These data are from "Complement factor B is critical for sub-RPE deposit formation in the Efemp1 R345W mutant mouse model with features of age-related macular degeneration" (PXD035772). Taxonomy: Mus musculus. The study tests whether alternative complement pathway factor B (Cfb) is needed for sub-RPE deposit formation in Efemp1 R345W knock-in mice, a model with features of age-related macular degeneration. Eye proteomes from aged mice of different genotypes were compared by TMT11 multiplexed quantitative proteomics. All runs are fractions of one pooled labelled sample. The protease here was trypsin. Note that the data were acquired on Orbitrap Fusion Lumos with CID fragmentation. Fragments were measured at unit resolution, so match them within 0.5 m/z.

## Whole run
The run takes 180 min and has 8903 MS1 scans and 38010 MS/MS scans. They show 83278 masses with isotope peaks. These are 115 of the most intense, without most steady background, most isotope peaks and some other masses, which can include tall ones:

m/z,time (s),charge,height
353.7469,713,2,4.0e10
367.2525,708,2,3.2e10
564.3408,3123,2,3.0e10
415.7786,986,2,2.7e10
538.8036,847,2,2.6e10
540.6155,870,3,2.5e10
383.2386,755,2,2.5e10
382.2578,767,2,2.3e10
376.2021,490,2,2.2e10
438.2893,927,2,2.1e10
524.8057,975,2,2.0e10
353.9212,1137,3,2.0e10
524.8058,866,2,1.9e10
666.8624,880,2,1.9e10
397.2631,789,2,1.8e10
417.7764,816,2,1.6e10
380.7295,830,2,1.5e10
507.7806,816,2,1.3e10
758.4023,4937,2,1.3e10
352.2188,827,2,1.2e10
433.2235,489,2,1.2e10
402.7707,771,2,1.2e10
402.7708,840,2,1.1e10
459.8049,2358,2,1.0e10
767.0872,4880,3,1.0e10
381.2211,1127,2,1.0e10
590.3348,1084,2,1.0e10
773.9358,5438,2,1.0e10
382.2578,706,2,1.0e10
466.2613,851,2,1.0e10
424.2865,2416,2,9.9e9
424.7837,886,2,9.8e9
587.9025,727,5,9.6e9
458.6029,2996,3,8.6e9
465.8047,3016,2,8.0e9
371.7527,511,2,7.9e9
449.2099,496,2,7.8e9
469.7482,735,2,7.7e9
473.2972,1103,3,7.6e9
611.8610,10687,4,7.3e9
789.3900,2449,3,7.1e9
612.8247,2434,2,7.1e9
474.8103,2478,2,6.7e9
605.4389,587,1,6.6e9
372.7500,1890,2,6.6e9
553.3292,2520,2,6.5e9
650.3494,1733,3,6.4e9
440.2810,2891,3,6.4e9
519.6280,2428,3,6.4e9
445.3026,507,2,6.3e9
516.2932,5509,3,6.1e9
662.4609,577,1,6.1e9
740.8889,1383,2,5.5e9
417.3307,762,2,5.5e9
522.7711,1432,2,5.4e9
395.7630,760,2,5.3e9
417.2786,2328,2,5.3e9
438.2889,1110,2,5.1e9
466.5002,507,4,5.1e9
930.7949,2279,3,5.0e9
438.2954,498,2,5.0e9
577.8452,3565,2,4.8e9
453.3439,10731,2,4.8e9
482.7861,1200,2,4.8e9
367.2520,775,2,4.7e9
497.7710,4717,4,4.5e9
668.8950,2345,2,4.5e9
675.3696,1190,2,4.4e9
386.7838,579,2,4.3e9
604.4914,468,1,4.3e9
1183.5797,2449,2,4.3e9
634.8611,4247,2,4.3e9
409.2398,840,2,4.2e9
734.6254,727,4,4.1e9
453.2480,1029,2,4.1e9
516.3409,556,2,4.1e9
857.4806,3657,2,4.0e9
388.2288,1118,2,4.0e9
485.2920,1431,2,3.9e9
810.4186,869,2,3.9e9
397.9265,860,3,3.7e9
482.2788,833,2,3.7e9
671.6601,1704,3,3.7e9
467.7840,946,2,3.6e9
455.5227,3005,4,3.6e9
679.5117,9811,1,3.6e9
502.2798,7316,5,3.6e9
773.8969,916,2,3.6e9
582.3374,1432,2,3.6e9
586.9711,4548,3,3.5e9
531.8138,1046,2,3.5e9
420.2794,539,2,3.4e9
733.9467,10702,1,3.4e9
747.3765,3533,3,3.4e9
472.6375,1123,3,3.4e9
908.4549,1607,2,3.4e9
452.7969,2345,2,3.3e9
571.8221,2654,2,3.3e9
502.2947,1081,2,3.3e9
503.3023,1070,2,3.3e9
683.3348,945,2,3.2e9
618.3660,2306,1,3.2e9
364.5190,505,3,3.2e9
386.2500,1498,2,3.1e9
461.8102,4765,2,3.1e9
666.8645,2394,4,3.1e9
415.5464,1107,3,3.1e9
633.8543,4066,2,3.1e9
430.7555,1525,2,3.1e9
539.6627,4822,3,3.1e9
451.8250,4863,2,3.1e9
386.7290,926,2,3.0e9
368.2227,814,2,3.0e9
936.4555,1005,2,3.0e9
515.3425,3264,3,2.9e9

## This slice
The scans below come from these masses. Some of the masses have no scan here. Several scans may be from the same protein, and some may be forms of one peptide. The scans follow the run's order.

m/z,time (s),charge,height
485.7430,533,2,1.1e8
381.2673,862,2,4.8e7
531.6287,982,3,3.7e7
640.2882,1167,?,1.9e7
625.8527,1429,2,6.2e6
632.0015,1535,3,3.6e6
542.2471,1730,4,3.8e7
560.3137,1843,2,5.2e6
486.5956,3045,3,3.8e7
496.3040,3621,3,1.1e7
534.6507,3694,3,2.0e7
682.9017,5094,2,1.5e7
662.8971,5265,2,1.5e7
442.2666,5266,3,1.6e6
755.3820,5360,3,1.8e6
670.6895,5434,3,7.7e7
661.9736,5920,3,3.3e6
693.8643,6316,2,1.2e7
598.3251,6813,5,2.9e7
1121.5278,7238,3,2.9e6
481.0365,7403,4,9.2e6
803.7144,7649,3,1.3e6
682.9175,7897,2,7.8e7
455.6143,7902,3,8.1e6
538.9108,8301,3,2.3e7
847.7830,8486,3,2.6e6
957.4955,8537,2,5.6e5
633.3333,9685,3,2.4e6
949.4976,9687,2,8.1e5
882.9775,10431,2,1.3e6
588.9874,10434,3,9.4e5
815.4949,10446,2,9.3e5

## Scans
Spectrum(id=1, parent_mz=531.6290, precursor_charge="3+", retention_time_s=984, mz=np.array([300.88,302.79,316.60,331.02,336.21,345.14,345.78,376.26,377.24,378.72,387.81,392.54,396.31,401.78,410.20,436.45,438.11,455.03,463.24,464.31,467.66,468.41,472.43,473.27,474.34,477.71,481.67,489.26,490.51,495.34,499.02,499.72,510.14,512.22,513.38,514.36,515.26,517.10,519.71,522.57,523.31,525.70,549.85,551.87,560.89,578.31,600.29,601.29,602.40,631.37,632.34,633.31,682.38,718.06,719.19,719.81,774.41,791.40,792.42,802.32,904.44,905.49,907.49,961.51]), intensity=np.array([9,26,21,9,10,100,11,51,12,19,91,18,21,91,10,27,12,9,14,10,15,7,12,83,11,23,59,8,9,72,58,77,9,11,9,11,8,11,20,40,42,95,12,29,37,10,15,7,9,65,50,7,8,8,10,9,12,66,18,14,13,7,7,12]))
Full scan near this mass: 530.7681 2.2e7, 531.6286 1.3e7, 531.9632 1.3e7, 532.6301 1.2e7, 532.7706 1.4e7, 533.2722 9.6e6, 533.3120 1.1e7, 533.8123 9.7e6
Fragment matches:
345.14	b5^2
525.70	prec-H2O^3
401.78	b6^2
473.27	y2
495.34	b3
791.40	y5
631.37	y4
481.67	b7^2 or y7^2
376.26	y1
523.31	b8-H2O^2
560.89	b9^2
551.87	b9-H2O^2
396.31	y5^2
792.42	y5 isotope
600.29	b10-H2O^2
904.44	y6
377.24	y1 isotope
961.51	y7
549.85	y8^2
474.34	y2 isotope
336.21	b5-H2O^2
410.20	a2
578.31	y9^2
905.49	y6 isotope
Likeliest peptide: [TMT6plex]-AHGHGIC[Carbamidomethyl]TGPK[TMT6plex]
Estimated probability: 50%
Competing matches: [TMT6plex]-AHGHGLC[Carbamidomethyl]TGPK[TMT6plex], 50%
These differ only by I and L, which have the same mass.

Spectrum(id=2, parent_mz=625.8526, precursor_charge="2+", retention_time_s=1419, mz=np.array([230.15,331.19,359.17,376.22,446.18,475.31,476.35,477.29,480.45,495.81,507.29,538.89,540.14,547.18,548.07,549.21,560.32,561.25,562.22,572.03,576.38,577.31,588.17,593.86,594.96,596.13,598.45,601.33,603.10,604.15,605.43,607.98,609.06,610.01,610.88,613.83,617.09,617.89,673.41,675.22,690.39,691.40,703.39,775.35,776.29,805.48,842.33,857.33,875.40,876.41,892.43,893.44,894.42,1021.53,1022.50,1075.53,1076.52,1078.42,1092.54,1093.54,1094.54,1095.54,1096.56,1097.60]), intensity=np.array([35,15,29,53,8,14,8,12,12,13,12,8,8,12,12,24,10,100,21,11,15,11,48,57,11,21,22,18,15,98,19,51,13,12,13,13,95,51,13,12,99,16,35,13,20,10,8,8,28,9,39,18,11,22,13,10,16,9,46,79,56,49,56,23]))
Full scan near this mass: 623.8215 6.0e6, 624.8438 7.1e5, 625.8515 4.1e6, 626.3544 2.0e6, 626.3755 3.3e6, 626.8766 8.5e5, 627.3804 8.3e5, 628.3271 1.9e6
Fragment matches:
561.25	b3
690.39	y4
617.09	prec-H2O^2
376.22	y1
892.43	y6
359.17	b1
875.40	b6
562.22	b3 isotope
776.29	b5
893.44	y6 isotope
691.40	y4 isotope
576.38	y3
331.19	a1
475.31	y2
673.41	y4-NH3
675.22	b4
805.48	y5
876.41	b6 isotope
446.18	b2
857.33	b6-H2O
Likeliest peptide: [TMT6plex]-ESDNTVK[TMT6plex]
Estimated probability: 99%
Competing matches: none close

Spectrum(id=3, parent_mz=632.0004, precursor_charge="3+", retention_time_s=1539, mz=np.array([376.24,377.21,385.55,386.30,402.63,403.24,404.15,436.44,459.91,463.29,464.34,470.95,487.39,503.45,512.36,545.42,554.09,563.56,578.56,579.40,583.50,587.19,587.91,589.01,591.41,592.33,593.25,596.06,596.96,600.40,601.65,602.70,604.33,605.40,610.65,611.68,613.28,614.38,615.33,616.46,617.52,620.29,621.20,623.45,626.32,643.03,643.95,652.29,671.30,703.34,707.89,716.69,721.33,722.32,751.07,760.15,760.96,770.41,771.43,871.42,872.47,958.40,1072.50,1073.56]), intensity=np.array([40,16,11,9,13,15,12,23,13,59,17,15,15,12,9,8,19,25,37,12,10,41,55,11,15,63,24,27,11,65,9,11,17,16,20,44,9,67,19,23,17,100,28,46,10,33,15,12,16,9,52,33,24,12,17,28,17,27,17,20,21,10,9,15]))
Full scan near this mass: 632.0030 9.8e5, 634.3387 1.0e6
Fragment matches:
592.33	y3
463.29	y2
587.19	b9^2
376.24	y1
578.56	b9-H2O^2
643.03	b10-H2O^2
716.69	b11^2
770.41	b5
593.25	y3 isotope
721.33	y4
436.44	b6^2
871.42	b6
771.43	b5 isotope
464.34	y2 isotope
671.30	b4
722.32	y4 isotope
958.40	b7
703.34	y4-H2O
512.36	y7^2
1072.50	b8
Likeliest peptide: [TMT6plex]-QQGQVTSNTEESK[TMT6plex]
Estimated probability: 99%
Competing matches: none close

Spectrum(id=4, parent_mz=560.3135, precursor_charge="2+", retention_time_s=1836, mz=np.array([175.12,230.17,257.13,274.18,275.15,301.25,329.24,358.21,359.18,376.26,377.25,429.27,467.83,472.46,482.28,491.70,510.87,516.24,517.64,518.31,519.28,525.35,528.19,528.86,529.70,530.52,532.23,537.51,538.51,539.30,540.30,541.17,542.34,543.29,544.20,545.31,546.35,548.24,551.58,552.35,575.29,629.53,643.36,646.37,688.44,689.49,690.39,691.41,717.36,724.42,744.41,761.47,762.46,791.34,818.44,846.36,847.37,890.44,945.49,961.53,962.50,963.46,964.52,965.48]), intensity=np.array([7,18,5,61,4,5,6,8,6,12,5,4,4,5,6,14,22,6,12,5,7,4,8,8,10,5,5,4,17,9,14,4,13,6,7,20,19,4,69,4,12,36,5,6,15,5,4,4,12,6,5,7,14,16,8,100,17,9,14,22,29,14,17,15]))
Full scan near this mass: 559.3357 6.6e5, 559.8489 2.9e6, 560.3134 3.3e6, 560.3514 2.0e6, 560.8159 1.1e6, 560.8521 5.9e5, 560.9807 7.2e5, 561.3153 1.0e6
Fragment matches:
846.36	b6
551.58	prec-H2O^2
274.18	y2
545.31	b3
847.37	b6 isotope
791.34	y7
945.49	b7
717.36	b5
575.29	y5
818.44	a6
175.12	y1
329.24	b1
646.37	b4
257.13	y2-NH3
301.25	a1
Likeliest peptide: [TMT6plex]-VSETAEVR
Estimated probability: 98%
Competing matches: none close

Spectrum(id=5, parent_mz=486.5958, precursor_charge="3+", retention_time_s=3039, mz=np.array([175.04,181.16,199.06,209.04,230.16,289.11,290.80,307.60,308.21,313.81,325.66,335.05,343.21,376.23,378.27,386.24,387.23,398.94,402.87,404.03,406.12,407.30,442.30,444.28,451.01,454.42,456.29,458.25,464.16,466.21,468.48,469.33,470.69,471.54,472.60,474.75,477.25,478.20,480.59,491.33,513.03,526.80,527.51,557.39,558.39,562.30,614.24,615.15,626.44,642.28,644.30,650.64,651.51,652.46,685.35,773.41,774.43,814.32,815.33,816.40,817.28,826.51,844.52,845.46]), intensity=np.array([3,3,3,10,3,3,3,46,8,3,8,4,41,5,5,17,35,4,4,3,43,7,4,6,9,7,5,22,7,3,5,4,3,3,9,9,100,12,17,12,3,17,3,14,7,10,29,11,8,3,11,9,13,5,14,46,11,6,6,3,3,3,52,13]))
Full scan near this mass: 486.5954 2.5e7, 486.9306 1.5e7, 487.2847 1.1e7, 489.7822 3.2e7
Fragment matches:
477.25	y4
844.52	b6
773.41	b5
307.60	y5^2
406.12	y3
343.21	b1 or y6^2
387.23	b5^2
614.24	y5
480.59	prec-H2O^3
526.80	b8^2
557.39	b3
685.35	y6
845.46	b6 isotope
491.33	b7^2
478.20	y4 isotope
774.43	b5 isotope
644.30	b4
615.15	y5 isotope
562.30	b9^2
451.01	y8^2
626.44	b4-H2O
407.30	y3 isotope
444.28	b2
814.32	y7
335.05	y2
175.04	y1
642.28	b10^2
Likeliest peptide: [TMT6plex]-LTLSEAHAAC[Carbamidomethyl]R
Estimated probability: 99%
Competing matches: none close

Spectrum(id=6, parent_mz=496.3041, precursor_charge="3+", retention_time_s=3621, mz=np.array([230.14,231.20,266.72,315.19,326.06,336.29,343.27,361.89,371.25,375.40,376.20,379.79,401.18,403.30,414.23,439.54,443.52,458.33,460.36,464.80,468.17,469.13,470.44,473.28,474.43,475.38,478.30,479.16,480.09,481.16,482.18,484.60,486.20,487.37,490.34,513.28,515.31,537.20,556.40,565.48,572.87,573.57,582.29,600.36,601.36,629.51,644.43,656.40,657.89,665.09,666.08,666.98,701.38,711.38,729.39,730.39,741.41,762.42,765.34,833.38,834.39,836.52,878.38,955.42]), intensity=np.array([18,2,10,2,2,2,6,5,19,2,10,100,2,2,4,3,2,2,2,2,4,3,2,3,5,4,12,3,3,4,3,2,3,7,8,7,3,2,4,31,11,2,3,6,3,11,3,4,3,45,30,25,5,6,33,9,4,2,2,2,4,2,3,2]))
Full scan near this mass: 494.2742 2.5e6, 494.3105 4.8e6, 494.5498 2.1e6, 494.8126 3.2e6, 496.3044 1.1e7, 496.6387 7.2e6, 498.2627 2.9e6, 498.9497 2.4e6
Fragment matches:
379.79	y4^2
729.39	b5
478.30	b7^2
572.87	y8^2
266.72	y2^2
376.20	y1
730.39	b5 isotope
513.28	b3
600.36	b4
343.27	b1
711.38	b5-H2O
556.40	b8^2
414.23	b2
601.36	b4 isotope
515.31	y2-NH3
955.42	b7
Likeliest peptide: [TMT6plex]-LAVSEPERK[TMT6plex]
Estimated probability: 99%
Competing matches: none close

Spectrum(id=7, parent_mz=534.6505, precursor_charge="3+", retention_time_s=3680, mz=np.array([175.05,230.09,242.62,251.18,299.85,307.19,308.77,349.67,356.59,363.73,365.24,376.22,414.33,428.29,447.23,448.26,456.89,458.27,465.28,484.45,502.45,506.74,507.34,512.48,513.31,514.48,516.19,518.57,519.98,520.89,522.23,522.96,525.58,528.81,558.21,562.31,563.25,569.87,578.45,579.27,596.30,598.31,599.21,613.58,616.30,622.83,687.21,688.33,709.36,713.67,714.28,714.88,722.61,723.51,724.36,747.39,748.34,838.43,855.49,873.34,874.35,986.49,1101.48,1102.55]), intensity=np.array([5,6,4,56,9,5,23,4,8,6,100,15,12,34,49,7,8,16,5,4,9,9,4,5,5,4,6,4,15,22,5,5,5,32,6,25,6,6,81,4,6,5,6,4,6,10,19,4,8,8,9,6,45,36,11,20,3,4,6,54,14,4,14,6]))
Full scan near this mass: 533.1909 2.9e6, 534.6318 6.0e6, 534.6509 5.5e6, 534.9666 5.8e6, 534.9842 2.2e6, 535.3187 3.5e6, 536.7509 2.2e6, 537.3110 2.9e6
Fragment matches:
365.24	y5-H2O^2
578.45	b8^2
447.23	y2
428.29	b5^2
528.81	prec-H2O^3
562.31	y3
520.89	b7^2
747.39	y5
376.22	y1
709.36	b4-NH3
456.89	b6^2
448.26	y2 isotope
363.73	b4^2
855.49	b5
596.30	b3-NH3
563.25	y3 isotope
307.19	b3^2
748.34	y5 isotope
Likeliest peptide: [TMT6plex]-RNLLEGQDAK[TMT6plex]
Estimated probability: 99%
Competing matches: none close

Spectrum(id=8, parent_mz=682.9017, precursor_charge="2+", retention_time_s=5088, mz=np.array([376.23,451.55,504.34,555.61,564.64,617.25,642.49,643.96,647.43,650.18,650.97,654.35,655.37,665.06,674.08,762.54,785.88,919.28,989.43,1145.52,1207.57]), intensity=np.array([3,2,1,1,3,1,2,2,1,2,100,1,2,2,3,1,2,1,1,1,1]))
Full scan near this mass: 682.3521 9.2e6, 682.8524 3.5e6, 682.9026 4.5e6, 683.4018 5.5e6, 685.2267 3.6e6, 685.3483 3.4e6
Fragment matches:
376.23	y1
504.34	y2
Likeliest peptide: [TMT6plex]-NLSM[Oxidation]AVQK[TMT6plex]
Estimated probability: 75%
Competing matches: none close

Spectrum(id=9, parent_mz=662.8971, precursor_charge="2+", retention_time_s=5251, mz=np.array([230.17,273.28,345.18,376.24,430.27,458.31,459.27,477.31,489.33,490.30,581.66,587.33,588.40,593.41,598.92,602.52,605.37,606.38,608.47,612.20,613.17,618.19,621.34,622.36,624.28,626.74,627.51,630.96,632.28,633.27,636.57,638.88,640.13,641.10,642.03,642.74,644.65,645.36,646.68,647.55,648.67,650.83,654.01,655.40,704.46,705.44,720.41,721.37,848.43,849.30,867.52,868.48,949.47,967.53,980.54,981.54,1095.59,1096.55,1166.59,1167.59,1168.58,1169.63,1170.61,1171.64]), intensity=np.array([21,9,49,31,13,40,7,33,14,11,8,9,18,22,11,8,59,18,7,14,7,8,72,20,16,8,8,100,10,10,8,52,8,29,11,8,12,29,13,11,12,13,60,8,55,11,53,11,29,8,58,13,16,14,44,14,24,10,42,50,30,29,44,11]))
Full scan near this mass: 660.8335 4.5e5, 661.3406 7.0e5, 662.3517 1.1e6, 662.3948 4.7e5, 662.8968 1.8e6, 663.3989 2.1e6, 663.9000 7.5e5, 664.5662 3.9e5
Fragment matches:
621.34	b3
654.01	prec-H2O^2
605.37	y3
867.52	y5
704.46	y4
720.41	b4
345.18	b1
980.54	y6
458.31	b2
477.31	y2
376.24	y1
848.43	b5
593.41	a3
622.36	b3 isotope
606.38	y3 isotope
949.47	b6
981.54	y6 isotope
430.27	a2
868.48	y5 isotope
721.37	b4 isotope
705.44	y4 isotope
587.33	y3-H2O
849.30	b5 isotope
Likeliest peptide: [TMT6plex]-DLYVQTK[TMT6plex]
Estimated probability: 99%
Competing matches: none close

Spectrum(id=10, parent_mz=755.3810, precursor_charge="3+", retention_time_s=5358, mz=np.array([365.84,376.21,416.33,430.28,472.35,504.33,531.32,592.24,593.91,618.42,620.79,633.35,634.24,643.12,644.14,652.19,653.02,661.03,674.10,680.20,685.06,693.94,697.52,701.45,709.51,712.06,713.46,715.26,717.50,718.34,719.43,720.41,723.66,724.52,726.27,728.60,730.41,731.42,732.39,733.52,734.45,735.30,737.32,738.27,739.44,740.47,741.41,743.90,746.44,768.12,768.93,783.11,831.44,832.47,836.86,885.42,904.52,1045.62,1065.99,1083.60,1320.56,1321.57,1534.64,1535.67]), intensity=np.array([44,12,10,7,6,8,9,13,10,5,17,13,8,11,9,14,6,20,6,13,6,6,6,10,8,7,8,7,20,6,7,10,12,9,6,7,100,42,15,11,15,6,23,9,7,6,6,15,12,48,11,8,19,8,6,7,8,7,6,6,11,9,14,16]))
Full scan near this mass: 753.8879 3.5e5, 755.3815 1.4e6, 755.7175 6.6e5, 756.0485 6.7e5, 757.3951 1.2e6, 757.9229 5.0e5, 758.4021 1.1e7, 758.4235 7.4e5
Fragment matches:
730.41	y4
768.12	b12^2
365.84	y4^2
731.42	y4 isotope
661.03	b10^2
717.50	b11^2
831.44	y5
1535.67	b12 isotope
1534.64	b12
633.35	y3
376.21	y1
1320.56	b10
416.33	y5^2
531.32	b3
1321.57	b10 isotope
504.33	y2
832.47	y5 isotope
713.46	y4-NH3
430.28	b2
715.26	b5-NH3
618.42	b4
Likeliest peptide: [TMT6plex]-SITSNNDDEDLTPEQK[TMT6plex]
Estimated probability: 99%
Competing matches: none close

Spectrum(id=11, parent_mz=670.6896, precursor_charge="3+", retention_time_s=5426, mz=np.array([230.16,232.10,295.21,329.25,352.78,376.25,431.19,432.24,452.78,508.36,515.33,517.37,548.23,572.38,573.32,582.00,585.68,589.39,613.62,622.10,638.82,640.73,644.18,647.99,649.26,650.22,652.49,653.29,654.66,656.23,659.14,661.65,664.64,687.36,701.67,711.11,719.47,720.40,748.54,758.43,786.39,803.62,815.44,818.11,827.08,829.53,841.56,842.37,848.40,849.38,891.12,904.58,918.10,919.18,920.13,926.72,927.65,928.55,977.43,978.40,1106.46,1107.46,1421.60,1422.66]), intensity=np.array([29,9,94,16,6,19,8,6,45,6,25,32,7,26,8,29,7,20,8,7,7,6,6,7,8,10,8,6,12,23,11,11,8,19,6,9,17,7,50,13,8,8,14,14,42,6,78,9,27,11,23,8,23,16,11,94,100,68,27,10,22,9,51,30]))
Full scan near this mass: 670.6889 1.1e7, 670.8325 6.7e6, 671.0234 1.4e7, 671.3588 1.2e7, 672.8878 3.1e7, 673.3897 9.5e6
Fragment matches:
295.21	y3^2
841.56	y13^2
1421.60	b11
748.54	y11^2
452.78	y6^2
517.37	y7^2
1422.66	b11 isotope
582.00	y8^2
977.43	b7
848.40	b6
572.38	b4 or y3-NH3
515.33	b3 or y2-NH3
1106.46	b8
589.39	y3
687.36	y4-NH3
376.25	y1
719.47	b5
329.25	b1
818.11	b13^2
849.38	b6 isotope
978.40	b7 isotope
1107.46	b8 isotope
664.64	prec-H2O^3
786.39	y5-NH3
431.19	y9^3
904.58	y6
720.40	b5 isotope
508.36	y7-H2O^2
352.78	y4^2
Likeliest peptide: [TMT6plex]-VGEGFEEETVDGRK[TMT6plex]
Estimated probability: 99%
Competing matches: none close

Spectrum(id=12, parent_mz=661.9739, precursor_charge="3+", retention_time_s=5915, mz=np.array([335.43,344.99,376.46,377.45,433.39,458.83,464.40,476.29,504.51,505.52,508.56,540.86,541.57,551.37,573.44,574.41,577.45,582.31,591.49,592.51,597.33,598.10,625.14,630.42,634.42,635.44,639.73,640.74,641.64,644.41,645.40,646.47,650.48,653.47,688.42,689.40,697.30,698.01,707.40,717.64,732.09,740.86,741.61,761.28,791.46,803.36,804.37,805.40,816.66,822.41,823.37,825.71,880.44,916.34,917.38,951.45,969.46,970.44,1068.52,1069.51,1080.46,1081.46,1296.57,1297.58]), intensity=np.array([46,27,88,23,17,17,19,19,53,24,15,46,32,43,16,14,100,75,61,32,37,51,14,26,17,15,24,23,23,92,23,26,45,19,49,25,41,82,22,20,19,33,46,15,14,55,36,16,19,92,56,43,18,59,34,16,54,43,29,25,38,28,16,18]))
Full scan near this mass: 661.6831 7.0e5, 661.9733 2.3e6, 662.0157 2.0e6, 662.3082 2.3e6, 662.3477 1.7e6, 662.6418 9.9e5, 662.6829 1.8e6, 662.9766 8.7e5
Fragment matches:
822.41	b5
591.49	b8^2
916.34	y7
823.37	b5 isotope
803.36	y6
969.46	b6
688.42	y5
335.43	y2
825.71	b12^2
551.37	y4
804.37	y6 isotope
917.38	y7 isotope
1068.52	b7
630.42	y10-H2O^2
1069.51	b7 isotope
639.73	y10^2 or b9-H2O^2
707.40	b4
717.64	b10^2
464.40	b2 or y3
816.66	b12-H2O^2
458.83	y7^2
951.45	b6-H2O
1296.57	b9
508.56	y8^2
761.28	b11^2 or y12^2
Likeliest peptide: [TMT6plex]-YAQDDFVLDHSEC[Carbamidomethyl]R
Estimated probability: 99%
Competing matches: none close

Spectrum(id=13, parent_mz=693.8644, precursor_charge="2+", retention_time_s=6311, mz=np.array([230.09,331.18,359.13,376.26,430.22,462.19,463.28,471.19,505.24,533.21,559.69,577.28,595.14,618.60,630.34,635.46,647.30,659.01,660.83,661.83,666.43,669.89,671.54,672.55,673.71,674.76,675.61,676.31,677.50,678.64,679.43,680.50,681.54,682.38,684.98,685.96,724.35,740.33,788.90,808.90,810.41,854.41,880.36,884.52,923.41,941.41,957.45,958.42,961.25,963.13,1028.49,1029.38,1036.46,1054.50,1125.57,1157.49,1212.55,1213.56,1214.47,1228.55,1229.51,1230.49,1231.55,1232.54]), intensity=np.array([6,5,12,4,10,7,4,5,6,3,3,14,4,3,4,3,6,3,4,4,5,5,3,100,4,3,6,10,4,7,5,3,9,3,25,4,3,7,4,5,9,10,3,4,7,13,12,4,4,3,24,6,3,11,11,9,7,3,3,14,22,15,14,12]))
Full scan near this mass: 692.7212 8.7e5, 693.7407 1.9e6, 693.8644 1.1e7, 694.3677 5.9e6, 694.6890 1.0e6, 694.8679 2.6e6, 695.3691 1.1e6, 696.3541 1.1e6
Fragment matches:
684.98	prec-H2O^2
1028.49	y9
577.28	b3
941.41	b6
359.13	b1
957.45	y8
1054.50	b7
1125.57	b8
430.22	b2
854.41	b5
810.41	y7
923.41	b6-H2O
1212.55	b9
740.33	b4
647.30	y6
1029.38	y9 isotope
331.18	a1
630.34	y6-NH3
958.42	y8 isotope
1036.46	b7-H2O
1213.56	b9 isotope
533.21	y5
Likeliest peptide: [TMT6plex]-EAFYNSLASR
Estimated probability: 99%
Competing matches: none close

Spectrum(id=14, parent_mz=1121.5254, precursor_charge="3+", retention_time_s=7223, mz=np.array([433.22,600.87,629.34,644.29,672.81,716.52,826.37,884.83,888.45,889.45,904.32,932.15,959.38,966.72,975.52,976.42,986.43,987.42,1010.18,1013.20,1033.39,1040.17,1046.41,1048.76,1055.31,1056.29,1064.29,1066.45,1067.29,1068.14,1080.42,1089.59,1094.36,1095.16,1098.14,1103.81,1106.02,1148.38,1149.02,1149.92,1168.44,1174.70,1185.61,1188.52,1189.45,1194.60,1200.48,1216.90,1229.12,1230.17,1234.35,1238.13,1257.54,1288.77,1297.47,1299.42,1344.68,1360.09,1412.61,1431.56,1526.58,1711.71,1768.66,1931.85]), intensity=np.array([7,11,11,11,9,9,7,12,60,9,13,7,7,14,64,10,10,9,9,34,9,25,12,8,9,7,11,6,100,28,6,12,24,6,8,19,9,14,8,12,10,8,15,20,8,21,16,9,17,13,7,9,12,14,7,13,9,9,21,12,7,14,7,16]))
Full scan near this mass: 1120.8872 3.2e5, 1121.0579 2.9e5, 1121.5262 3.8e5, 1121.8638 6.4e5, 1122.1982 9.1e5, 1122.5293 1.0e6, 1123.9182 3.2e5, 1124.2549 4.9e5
Fragment matches:
1067.29	b7
975.52	y7
888.45	y6
1068.14	b7 isotope
1412.61	b10
1194.60	b22^2
1229.12	b23-H2O^2
1931.85	b16
1200.48	y10
1185.61	b22-H2O^2
1148.38	y22^2
1711.71	b14
966.72	b16^2
904.32	b6
884.83	b15^2
1046.41	y8
1257.54	y11
1431.56	y13
1149.92	b21-H2O^2
644.29	b4
600.87	y10^2
629.34	y11^2
976.42	y7 isotope
1168.44	b8
716.52	y13^2
889.45	y6 isotope
1360.09	y25^2
1344.68	y12
1238.13	b23^2
1010.18	b17^2
1033.39	y20^2
672.81	y12^2
1098.14	y21^2
1297.47	b9
1526.58	b12
1768.66	b15
826.37	y15^2
433.22	y2
Likeliest peptide: [TMT6plex]-LGEDPYYTEN[Deamidated]GGGQGYSSGPGASPETQGK[TMT6plex]
Estimated probability: 90%
Competing matches: none close

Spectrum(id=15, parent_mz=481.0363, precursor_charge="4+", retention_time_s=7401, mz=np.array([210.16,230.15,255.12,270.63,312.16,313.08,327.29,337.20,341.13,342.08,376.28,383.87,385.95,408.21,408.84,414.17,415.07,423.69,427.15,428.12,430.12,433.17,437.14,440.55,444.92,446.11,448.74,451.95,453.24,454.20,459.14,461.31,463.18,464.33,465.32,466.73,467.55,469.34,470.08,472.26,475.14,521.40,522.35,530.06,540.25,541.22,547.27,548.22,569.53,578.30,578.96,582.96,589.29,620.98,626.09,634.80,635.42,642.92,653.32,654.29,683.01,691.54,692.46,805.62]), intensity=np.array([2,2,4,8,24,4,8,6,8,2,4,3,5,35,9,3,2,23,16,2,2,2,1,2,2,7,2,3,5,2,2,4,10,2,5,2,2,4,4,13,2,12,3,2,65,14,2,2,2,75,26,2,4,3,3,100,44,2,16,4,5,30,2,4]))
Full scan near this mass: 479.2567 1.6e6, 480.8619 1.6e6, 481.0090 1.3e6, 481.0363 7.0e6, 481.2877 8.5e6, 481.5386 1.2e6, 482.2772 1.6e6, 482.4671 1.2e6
Fragment matches:
634.80	b7^2
578.30	b6^2
540.25	y4
408.21	b3^2
691.54	b8^2
312.16	y2
653.32	y5
427.15	y3
541.22	y4 isotope
521.40	b5^2
270.63	y4^2
654.29	y5 isotope
805.62	b10^2
383.87	y6^2
428.12	y3 isotope
Likeliest peptide: [TMT6plex]-DLK[TMT6plex]PENILLDHR
Estimated probability: 50%
Competing matches: [TMT6plex]-DLK[TMT6plex]PENLILDHR, 50%
These differ only by I and L, which have the same mass.

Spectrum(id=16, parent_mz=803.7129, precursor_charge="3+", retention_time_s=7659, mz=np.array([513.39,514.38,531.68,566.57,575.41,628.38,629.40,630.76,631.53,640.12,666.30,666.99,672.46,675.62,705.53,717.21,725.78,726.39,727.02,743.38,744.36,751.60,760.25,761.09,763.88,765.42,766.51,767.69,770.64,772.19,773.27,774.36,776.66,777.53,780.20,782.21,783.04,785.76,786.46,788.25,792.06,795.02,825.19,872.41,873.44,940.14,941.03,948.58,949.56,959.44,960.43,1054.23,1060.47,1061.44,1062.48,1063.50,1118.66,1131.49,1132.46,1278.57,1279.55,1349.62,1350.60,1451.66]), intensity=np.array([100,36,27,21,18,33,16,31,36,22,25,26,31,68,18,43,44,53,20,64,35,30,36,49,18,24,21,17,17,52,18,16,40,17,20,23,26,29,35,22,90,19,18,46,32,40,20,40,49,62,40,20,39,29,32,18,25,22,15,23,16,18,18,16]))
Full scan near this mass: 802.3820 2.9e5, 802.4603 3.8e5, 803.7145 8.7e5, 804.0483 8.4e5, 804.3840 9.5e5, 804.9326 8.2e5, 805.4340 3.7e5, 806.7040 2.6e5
Fragment matches:
513.39	y4
675.62	b11^2
743.38	y6
959.44	y8
872.41	y7
725.78	b12^2
948.58	b6
940.14	b16-H2O^2
960.43	y8 isotope
1060.47	y9
514.38	y4 isotope
744.36	y6 isotope
628.38	y5
1062.48	b8
873.44	y7 isotope
630.76	y11^2
672.46	b4
1061.44	y9 isotope
1278.57	b10
640.12	b10^2
1131.49	y10
566.57	y10^2
1054.23	b18^2
1349.62	b11
1063.50	b8 isotope
575.41	b9^2
1350.60	b11 isotope
1279.55	b10 isotope
629.40	y5 isotope
1132.46	y10 isotope
Likeliest peptide: [TMT6plex]-ELSLEM[Oxidation]GGSEATSEDDPLQR
Estimated probability: 99%
Competing matches: none close

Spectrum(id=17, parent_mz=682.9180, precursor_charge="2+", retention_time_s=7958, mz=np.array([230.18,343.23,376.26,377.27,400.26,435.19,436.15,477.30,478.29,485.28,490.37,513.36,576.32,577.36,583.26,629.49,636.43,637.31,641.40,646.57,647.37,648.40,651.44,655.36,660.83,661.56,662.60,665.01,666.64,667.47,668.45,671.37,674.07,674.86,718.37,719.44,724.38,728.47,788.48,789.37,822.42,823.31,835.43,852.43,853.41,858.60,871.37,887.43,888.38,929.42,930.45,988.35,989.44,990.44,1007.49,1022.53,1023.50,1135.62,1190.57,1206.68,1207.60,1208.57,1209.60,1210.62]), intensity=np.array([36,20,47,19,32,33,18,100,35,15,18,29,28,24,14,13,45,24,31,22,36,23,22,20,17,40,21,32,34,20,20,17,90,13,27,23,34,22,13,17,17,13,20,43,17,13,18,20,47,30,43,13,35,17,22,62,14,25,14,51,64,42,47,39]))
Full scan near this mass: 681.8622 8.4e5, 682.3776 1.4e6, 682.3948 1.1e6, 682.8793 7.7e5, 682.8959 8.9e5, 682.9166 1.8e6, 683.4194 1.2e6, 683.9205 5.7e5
Fragment matches:
674.07	prec-H2O^2
1022.53	y7
376.26	y1
852.43	y5
989.44	b7
724.38	y4
400.26	b2
641.40	b4
513.36	b3
637.31	y3
728.47	b5
343.23	b1
835.43	y5-NH3
490.37	y2
990.44	b7 isotope
853.41	y5 isotope
485.28	a3
1023.50	y7 isotope
Likeliest peptide: [TMT6plex]-LGIQSFNK[TMT6plex]
Estimated probability: 99%
Competing matches: none close

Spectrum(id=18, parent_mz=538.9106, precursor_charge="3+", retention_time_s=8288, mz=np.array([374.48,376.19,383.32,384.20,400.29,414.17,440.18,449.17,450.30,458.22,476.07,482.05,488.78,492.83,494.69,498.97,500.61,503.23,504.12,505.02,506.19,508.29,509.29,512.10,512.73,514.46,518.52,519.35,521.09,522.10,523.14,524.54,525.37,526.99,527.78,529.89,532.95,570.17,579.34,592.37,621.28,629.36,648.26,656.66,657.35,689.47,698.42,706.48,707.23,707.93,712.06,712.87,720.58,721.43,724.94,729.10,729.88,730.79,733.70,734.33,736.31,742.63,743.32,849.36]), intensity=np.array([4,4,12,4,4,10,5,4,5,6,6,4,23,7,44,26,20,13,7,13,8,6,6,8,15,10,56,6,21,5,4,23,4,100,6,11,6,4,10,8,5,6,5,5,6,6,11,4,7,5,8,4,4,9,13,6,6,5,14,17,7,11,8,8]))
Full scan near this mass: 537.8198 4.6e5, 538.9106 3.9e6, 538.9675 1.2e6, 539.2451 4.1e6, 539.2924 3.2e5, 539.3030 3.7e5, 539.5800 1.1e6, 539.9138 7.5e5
Fragment matches: none made
Likeliest peptide: no confident match

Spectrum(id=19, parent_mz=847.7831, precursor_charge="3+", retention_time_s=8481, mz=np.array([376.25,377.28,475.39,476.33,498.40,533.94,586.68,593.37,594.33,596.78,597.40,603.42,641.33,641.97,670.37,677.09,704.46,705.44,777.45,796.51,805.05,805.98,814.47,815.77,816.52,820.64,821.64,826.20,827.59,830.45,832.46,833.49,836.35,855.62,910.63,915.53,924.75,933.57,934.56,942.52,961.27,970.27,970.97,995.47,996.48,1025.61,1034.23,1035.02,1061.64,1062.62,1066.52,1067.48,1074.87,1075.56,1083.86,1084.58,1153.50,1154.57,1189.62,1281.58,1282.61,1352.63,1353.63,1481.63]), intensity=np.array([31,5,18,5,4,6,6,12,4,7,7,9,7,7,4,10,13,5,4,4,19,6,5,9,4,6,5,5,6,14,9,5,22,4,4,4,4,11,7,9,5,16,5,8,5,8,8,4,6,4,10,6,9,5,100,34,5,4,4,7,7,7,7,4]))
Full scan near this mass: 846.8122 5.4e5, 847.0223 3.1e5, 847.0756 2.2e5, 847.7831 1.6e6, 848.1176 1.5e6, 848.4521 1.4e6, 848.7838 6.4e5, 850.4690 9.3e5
Fragment matches:
1083.86	b19^2
376.25	y1
805.05	b14^2
475.39	y2
970.27	b17^2
830.45	b6-H2O
704.46	y4
593.37	b3
933.57	y6
1066.52	b8
677.09	b12^2
603.42	y3
832.46	y5
995.47	b7
1281.58	b11
1352.63	b12
596.78	b10-H2O^2
1282.61	b11 isotope
1353.63	b12 isotope
641.33	b11^2
934.56	y6 isotope
1061.64	y7
1067.48	b8 isotope
1153.50	b9
377.28	y1 isotope
833.49	y5 isotope
476.33	y2 isotope
996.48	b7 isotope
705.44	y4 isotope
814.47	y5-H2O
1154.57	b9 isotope
915.53	y6-H2O
594.33	b3 isotope
1062.62	y7 isotope
1189.62	y8
777.45	b5
Likeliest peptide: [TMT6plex]-DTFPSAFASGAAQQTQTQVK[TMT6plex]
Estimated probability: 99%
Competing matches: none close

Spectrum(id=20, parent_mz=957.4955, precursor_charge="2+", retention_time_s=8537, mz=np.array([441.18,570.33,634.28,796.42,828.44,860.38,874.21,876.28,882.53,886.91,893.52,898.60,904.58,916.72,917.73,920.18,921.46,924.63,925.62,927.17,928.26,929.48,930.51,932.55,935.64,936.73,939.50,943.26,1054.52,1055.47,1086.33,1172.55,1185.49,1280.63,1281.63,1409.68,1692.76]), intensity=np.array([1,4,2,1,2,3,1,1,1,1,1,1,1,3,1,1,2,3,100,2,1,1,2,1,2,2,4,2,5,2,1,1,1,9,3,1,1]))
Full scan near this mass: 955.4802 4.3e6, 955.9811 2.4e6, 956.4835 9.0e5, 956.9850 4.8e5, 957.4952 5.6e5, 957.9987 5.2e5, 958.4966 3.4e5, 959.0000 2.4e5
Fragment matches:
1280.63	y11
1054.52	y9
1281.63	y11 isotope
860.38	b6
634.28	b4
1055.47	y9 isotope
1185.49	b9
Likeliest peptide: [TMT6plex]-GAM[Oxidation]EPEPEVLLQEAR
Estimated probability: 90%
Competing matches: none close

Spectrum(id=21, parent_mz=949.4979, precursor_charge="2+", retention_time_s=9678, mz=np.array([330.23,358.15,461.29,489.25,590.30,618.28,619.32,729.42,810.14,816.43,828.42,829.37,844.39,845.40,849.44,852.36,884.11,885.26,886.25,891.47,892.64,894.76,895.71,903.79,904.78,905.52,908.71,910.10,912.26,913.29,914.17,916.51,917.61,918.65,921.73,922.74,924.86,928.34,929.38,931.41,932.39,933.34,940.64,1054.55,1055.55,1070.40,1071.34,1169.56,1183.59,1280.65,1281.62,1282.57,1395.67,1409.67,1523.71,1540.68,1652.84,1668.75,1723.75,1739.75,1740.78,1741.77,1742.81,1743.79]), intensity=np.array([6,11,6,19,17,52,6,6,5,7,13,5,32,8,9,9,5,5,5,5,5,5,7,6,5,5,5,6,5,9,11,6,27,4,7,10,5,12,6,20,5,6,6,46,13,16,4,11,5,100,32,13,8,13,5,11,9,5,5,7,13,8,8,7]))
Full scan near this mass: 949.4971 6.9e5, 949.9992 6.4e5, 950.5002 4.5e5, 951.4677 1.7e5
Against scan 20, this peptide measures about 16.00 Da lighter. The peaks in common include scan 20's y9 and y11. Moved by the same mass: that scan's b4 to 618.28, b6 to 844.39, b9 to 1169.56.
Fragment matches:
1280.65	y11
618.28	b4
1054.55	y9
844.39	b6
1281.62	y11 isotope
489.25	b3
590.30	a4
1070.40	b8
1409.67	y12
828.42	y7
1055.55	y9 isotope
1169.56	b9
358.15	b2
1540.68	y13
1652.84	b13
1395.67	b11
845.40	b6 isotope
816.43	a6
461.29	a3
330.23	a2
729.42	y6
619.32	b4 isotope
829.37	y7 isotope
1183.59	y10
1723.75	b14
1071.34	b8 isotope
Likeliest peptide: [TMT6plex]-GAMEPEPEVLLQEAR
Estimated probability: 99%
Competing matches: none close

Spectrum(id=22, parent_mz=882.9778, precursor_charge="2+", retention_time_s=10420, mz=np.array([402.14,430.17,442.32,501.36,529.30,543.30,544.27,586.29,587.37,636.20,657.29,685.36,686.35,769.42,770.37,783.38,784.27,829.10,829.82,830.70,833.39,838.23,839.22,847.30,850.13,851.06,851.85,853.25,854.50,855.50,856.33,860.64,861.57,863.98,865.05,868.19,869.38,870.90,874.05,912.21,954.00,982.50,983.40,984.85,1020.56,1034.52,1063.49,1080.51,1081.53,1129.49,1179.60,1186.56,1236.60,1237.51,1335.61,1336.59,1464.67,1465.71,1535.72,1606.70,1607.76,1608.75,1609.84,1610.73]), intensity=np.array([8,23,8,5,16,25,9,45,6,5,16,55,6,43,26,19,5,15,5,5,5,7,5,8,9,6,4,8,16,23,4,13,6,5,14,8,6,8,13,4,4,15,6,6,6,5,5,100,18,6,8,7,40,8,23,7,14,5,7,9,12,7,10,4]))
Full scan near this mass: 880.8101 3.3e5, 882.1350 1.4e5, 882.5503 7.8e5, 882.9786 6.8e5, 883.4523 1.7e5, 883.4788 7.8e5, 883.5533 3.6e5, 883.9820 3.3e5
Fragment matches:
1080.51	y9
685.36	b5
586.29	b4
1236.60	y11
430.17	b2
1335.61	y12
783.38	y6
1081.53	y9 isotope
529.30	b3
657.29	a5
982.50	b8
1464.67	y13
874.05	prec-H2O^2
1237.51	y11 isotope
402.14	a2
1179.60	y10
1186.56	b10
1336.59	y12 isotope
587.37	b4 isotope
686.35	b5 isotope
1129.49	b9
501.36	a3
636.20	y5
784.27	y6 isotope
1063.49	y9-NH3
1465.71	y13 isotope
Likeliest peptide: [TMT6plex]-AEVGVPAEFGIW[Trp->Kynurenin]TR
Estimated probability: 85%
Competing matches: none close

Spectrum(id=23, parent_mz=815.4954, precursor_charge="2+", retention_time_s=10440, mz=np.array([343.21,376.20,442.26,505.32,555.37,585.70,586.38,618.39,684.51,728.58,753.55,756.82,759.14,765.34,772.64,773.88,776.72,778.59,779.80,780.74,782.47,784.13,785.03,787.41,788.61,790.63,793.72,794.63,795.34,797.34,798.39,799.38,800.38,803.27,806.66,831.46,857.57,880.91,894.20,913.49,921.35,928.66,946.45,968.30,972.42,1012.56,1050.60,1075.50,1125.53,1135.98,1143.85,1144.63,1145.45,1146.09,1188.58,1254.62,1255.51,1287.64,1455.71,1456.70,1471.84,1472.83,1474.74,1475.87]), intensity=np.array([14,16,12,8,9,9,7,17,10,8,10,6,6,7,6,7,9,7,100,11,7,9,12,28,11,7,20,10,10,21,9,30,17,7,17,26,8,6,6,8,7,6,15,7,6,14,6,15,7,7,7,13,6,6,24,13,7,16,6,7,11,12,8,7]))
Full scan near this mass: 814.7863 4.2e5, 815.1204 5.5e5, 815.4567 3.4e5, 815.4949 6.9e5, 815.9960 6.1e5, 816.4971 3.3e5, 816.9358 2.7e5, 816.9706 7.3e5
Fragment matches:
799.38	b5
831.46	y5
1188.58	y8
806.66	prec-H2O^2
800.38	b5 isotope
618.39	y3
376.20	y1
1287.64	y9
946.45	y6
1075.50	y7
343.21	b1
1012.56	b7
1254.62	b9
442.26	b2
684.51	b4
555.37	b3
505.32	y2
913.49	b6
1125.53	b8
1255.51	b9 isotope
Likeliest peptide: [TMT6plex]-LVLEDNVLEK[TMT6plex]
Estimated probability: 99%
Competing matches: none close

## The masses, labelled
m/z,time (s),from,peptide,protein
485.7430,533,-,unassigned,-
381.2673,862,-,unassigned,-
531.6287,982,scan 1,[TMT6plex]-AHGHGIC[Carbamidomethyl]TGPK[TMT6plex] (I or L uncertain),Jph1 (or a close relative)
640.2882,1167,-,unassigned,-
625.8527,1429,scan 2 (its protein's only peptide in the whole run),[TMT6plex]-ESDNTVK[TMT6plex],Efnb1 (rests on one peptide)
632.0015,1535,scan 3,[TMT6plex]-QQGQVTSNTEESK[TMT6plex],Xirp2
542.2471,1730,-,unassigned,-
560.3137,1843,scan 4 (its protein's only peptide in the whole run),[TMT6plex]-VSETAEVR,Tmf1 (rests on one peptide)
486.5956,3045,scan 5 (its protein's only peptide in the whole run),[TMT6plex]-LTLSEAHAAC[Carbamidomethyl]R,Hapln2 (rests on one peptide)
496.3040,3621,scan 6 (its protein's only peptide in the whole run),[TMT6plex]-LAVSEPERK[TMT6plex],Nat9 (rests on one peptide)
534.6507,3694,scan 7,[TMT6plex]-RNLLEGQDAK[TMT6plex],Krt15 (or a close relative)
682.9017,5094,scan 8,[TMT6plex]-NLSM[Oxidation]AVQK[TMT6plex] (uncertain),-
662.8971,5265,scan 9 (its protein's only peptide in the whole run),[TMT6plex]-DLYVQTK[TMT6plex],Arr3 (rests on one peptide)
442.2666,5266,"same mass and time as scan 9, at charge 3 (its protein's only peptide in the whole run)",[TMT6plex]-DLYVQTK[TMT6plex],Arr3 (rests on one peptide)
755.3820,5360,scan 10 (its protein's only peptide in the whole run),[TMT6plex]-SITSNNDDEDLTPEQK[TMT6plex],Tcf4 (or a close relative) (rests on one peptide)
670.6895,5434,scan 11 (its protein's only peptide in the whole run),[TMT6plex]-VGEGFEEETVDGRK[TMT6plex],Crabp1 (rests on one peptide)
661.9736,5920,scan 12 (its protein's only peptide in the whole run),[TMT6plex]-YAQDDFVLDHSEC[Carbamidomethyl]R,Dclk2 (rests on one peptide)
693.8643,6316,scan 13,[TMT6plex]-EAFYNSLASR,Ctbp2 (or a close relative)
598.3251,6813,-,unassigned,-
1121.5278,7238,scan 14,[TMT6plex]-LGEDPYYTEN[Deamidated]GGGQGYSSGPGASPETQGK[TMT6plex],Cd34
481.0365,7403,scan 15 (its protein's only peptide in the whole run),[TMT6plex]-DLK[TMT6plex]PENILLDHR (I or L uncertain),Sperm motility kinase X (Q8C0X8) (or a close relative) (rests on one peptide)
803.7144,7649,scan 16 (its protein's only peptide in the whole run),[TMT6plex]-ELSLEM[Oxidation]GGSEATSEDDPLQR,Slc4a3 (rests on one peptide)
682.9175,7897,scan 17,[TMT6plex]-LGIQSFNK[TMT6plex],Cd34
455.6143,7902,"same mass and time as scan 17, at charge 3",[TMT6plex]-LGIQSFNK[TMT6plex],Cd34
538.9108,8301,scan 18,unassigned,-
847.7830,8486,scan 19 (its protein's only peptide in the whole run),[TMT6plex]-DTFPSAFASGAAQQTQTQVK[TMT6plex],Synrg (rests on one peptide)
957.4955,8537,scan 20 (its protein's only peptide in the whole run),[TMT6plex]-GAM[Oxidation]EPEPEVLLQEAR,Crlf3 (rests on one peptide)
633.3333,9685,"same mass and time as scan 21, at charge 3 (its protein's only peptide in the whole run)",[TMT6plex]-GAMEPEPEVLLQEAR,Crlf3 (rests on one peptide)
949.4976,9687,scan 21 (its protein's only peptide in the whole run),[TMT6plex]-GAMEPEPEVLLQEAR,Crlf3 (rests on one peptide)
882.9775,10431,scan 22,[TMT6plex]-AEVGVPAEFGIW[Trp->Kynurenin]TR,Flna
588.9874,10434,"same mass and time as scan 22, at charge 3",[TMT6plex]-AEVGVPAEFGIW[Trp->Kynurenin]TR,Flna
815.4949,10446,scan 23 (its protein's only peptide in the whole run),[TMT6plex]-LVLEDNVLEK[TMT6plex],Ltn1 (rests on one peptide)

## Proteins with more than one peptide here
- Scans 14 and 17: 2 peptides of Hematopoietic progenitor cell antigen CD34 (Cd34, Q64314). These scans cover residues 267-274 and 321-349 of its 382 residues.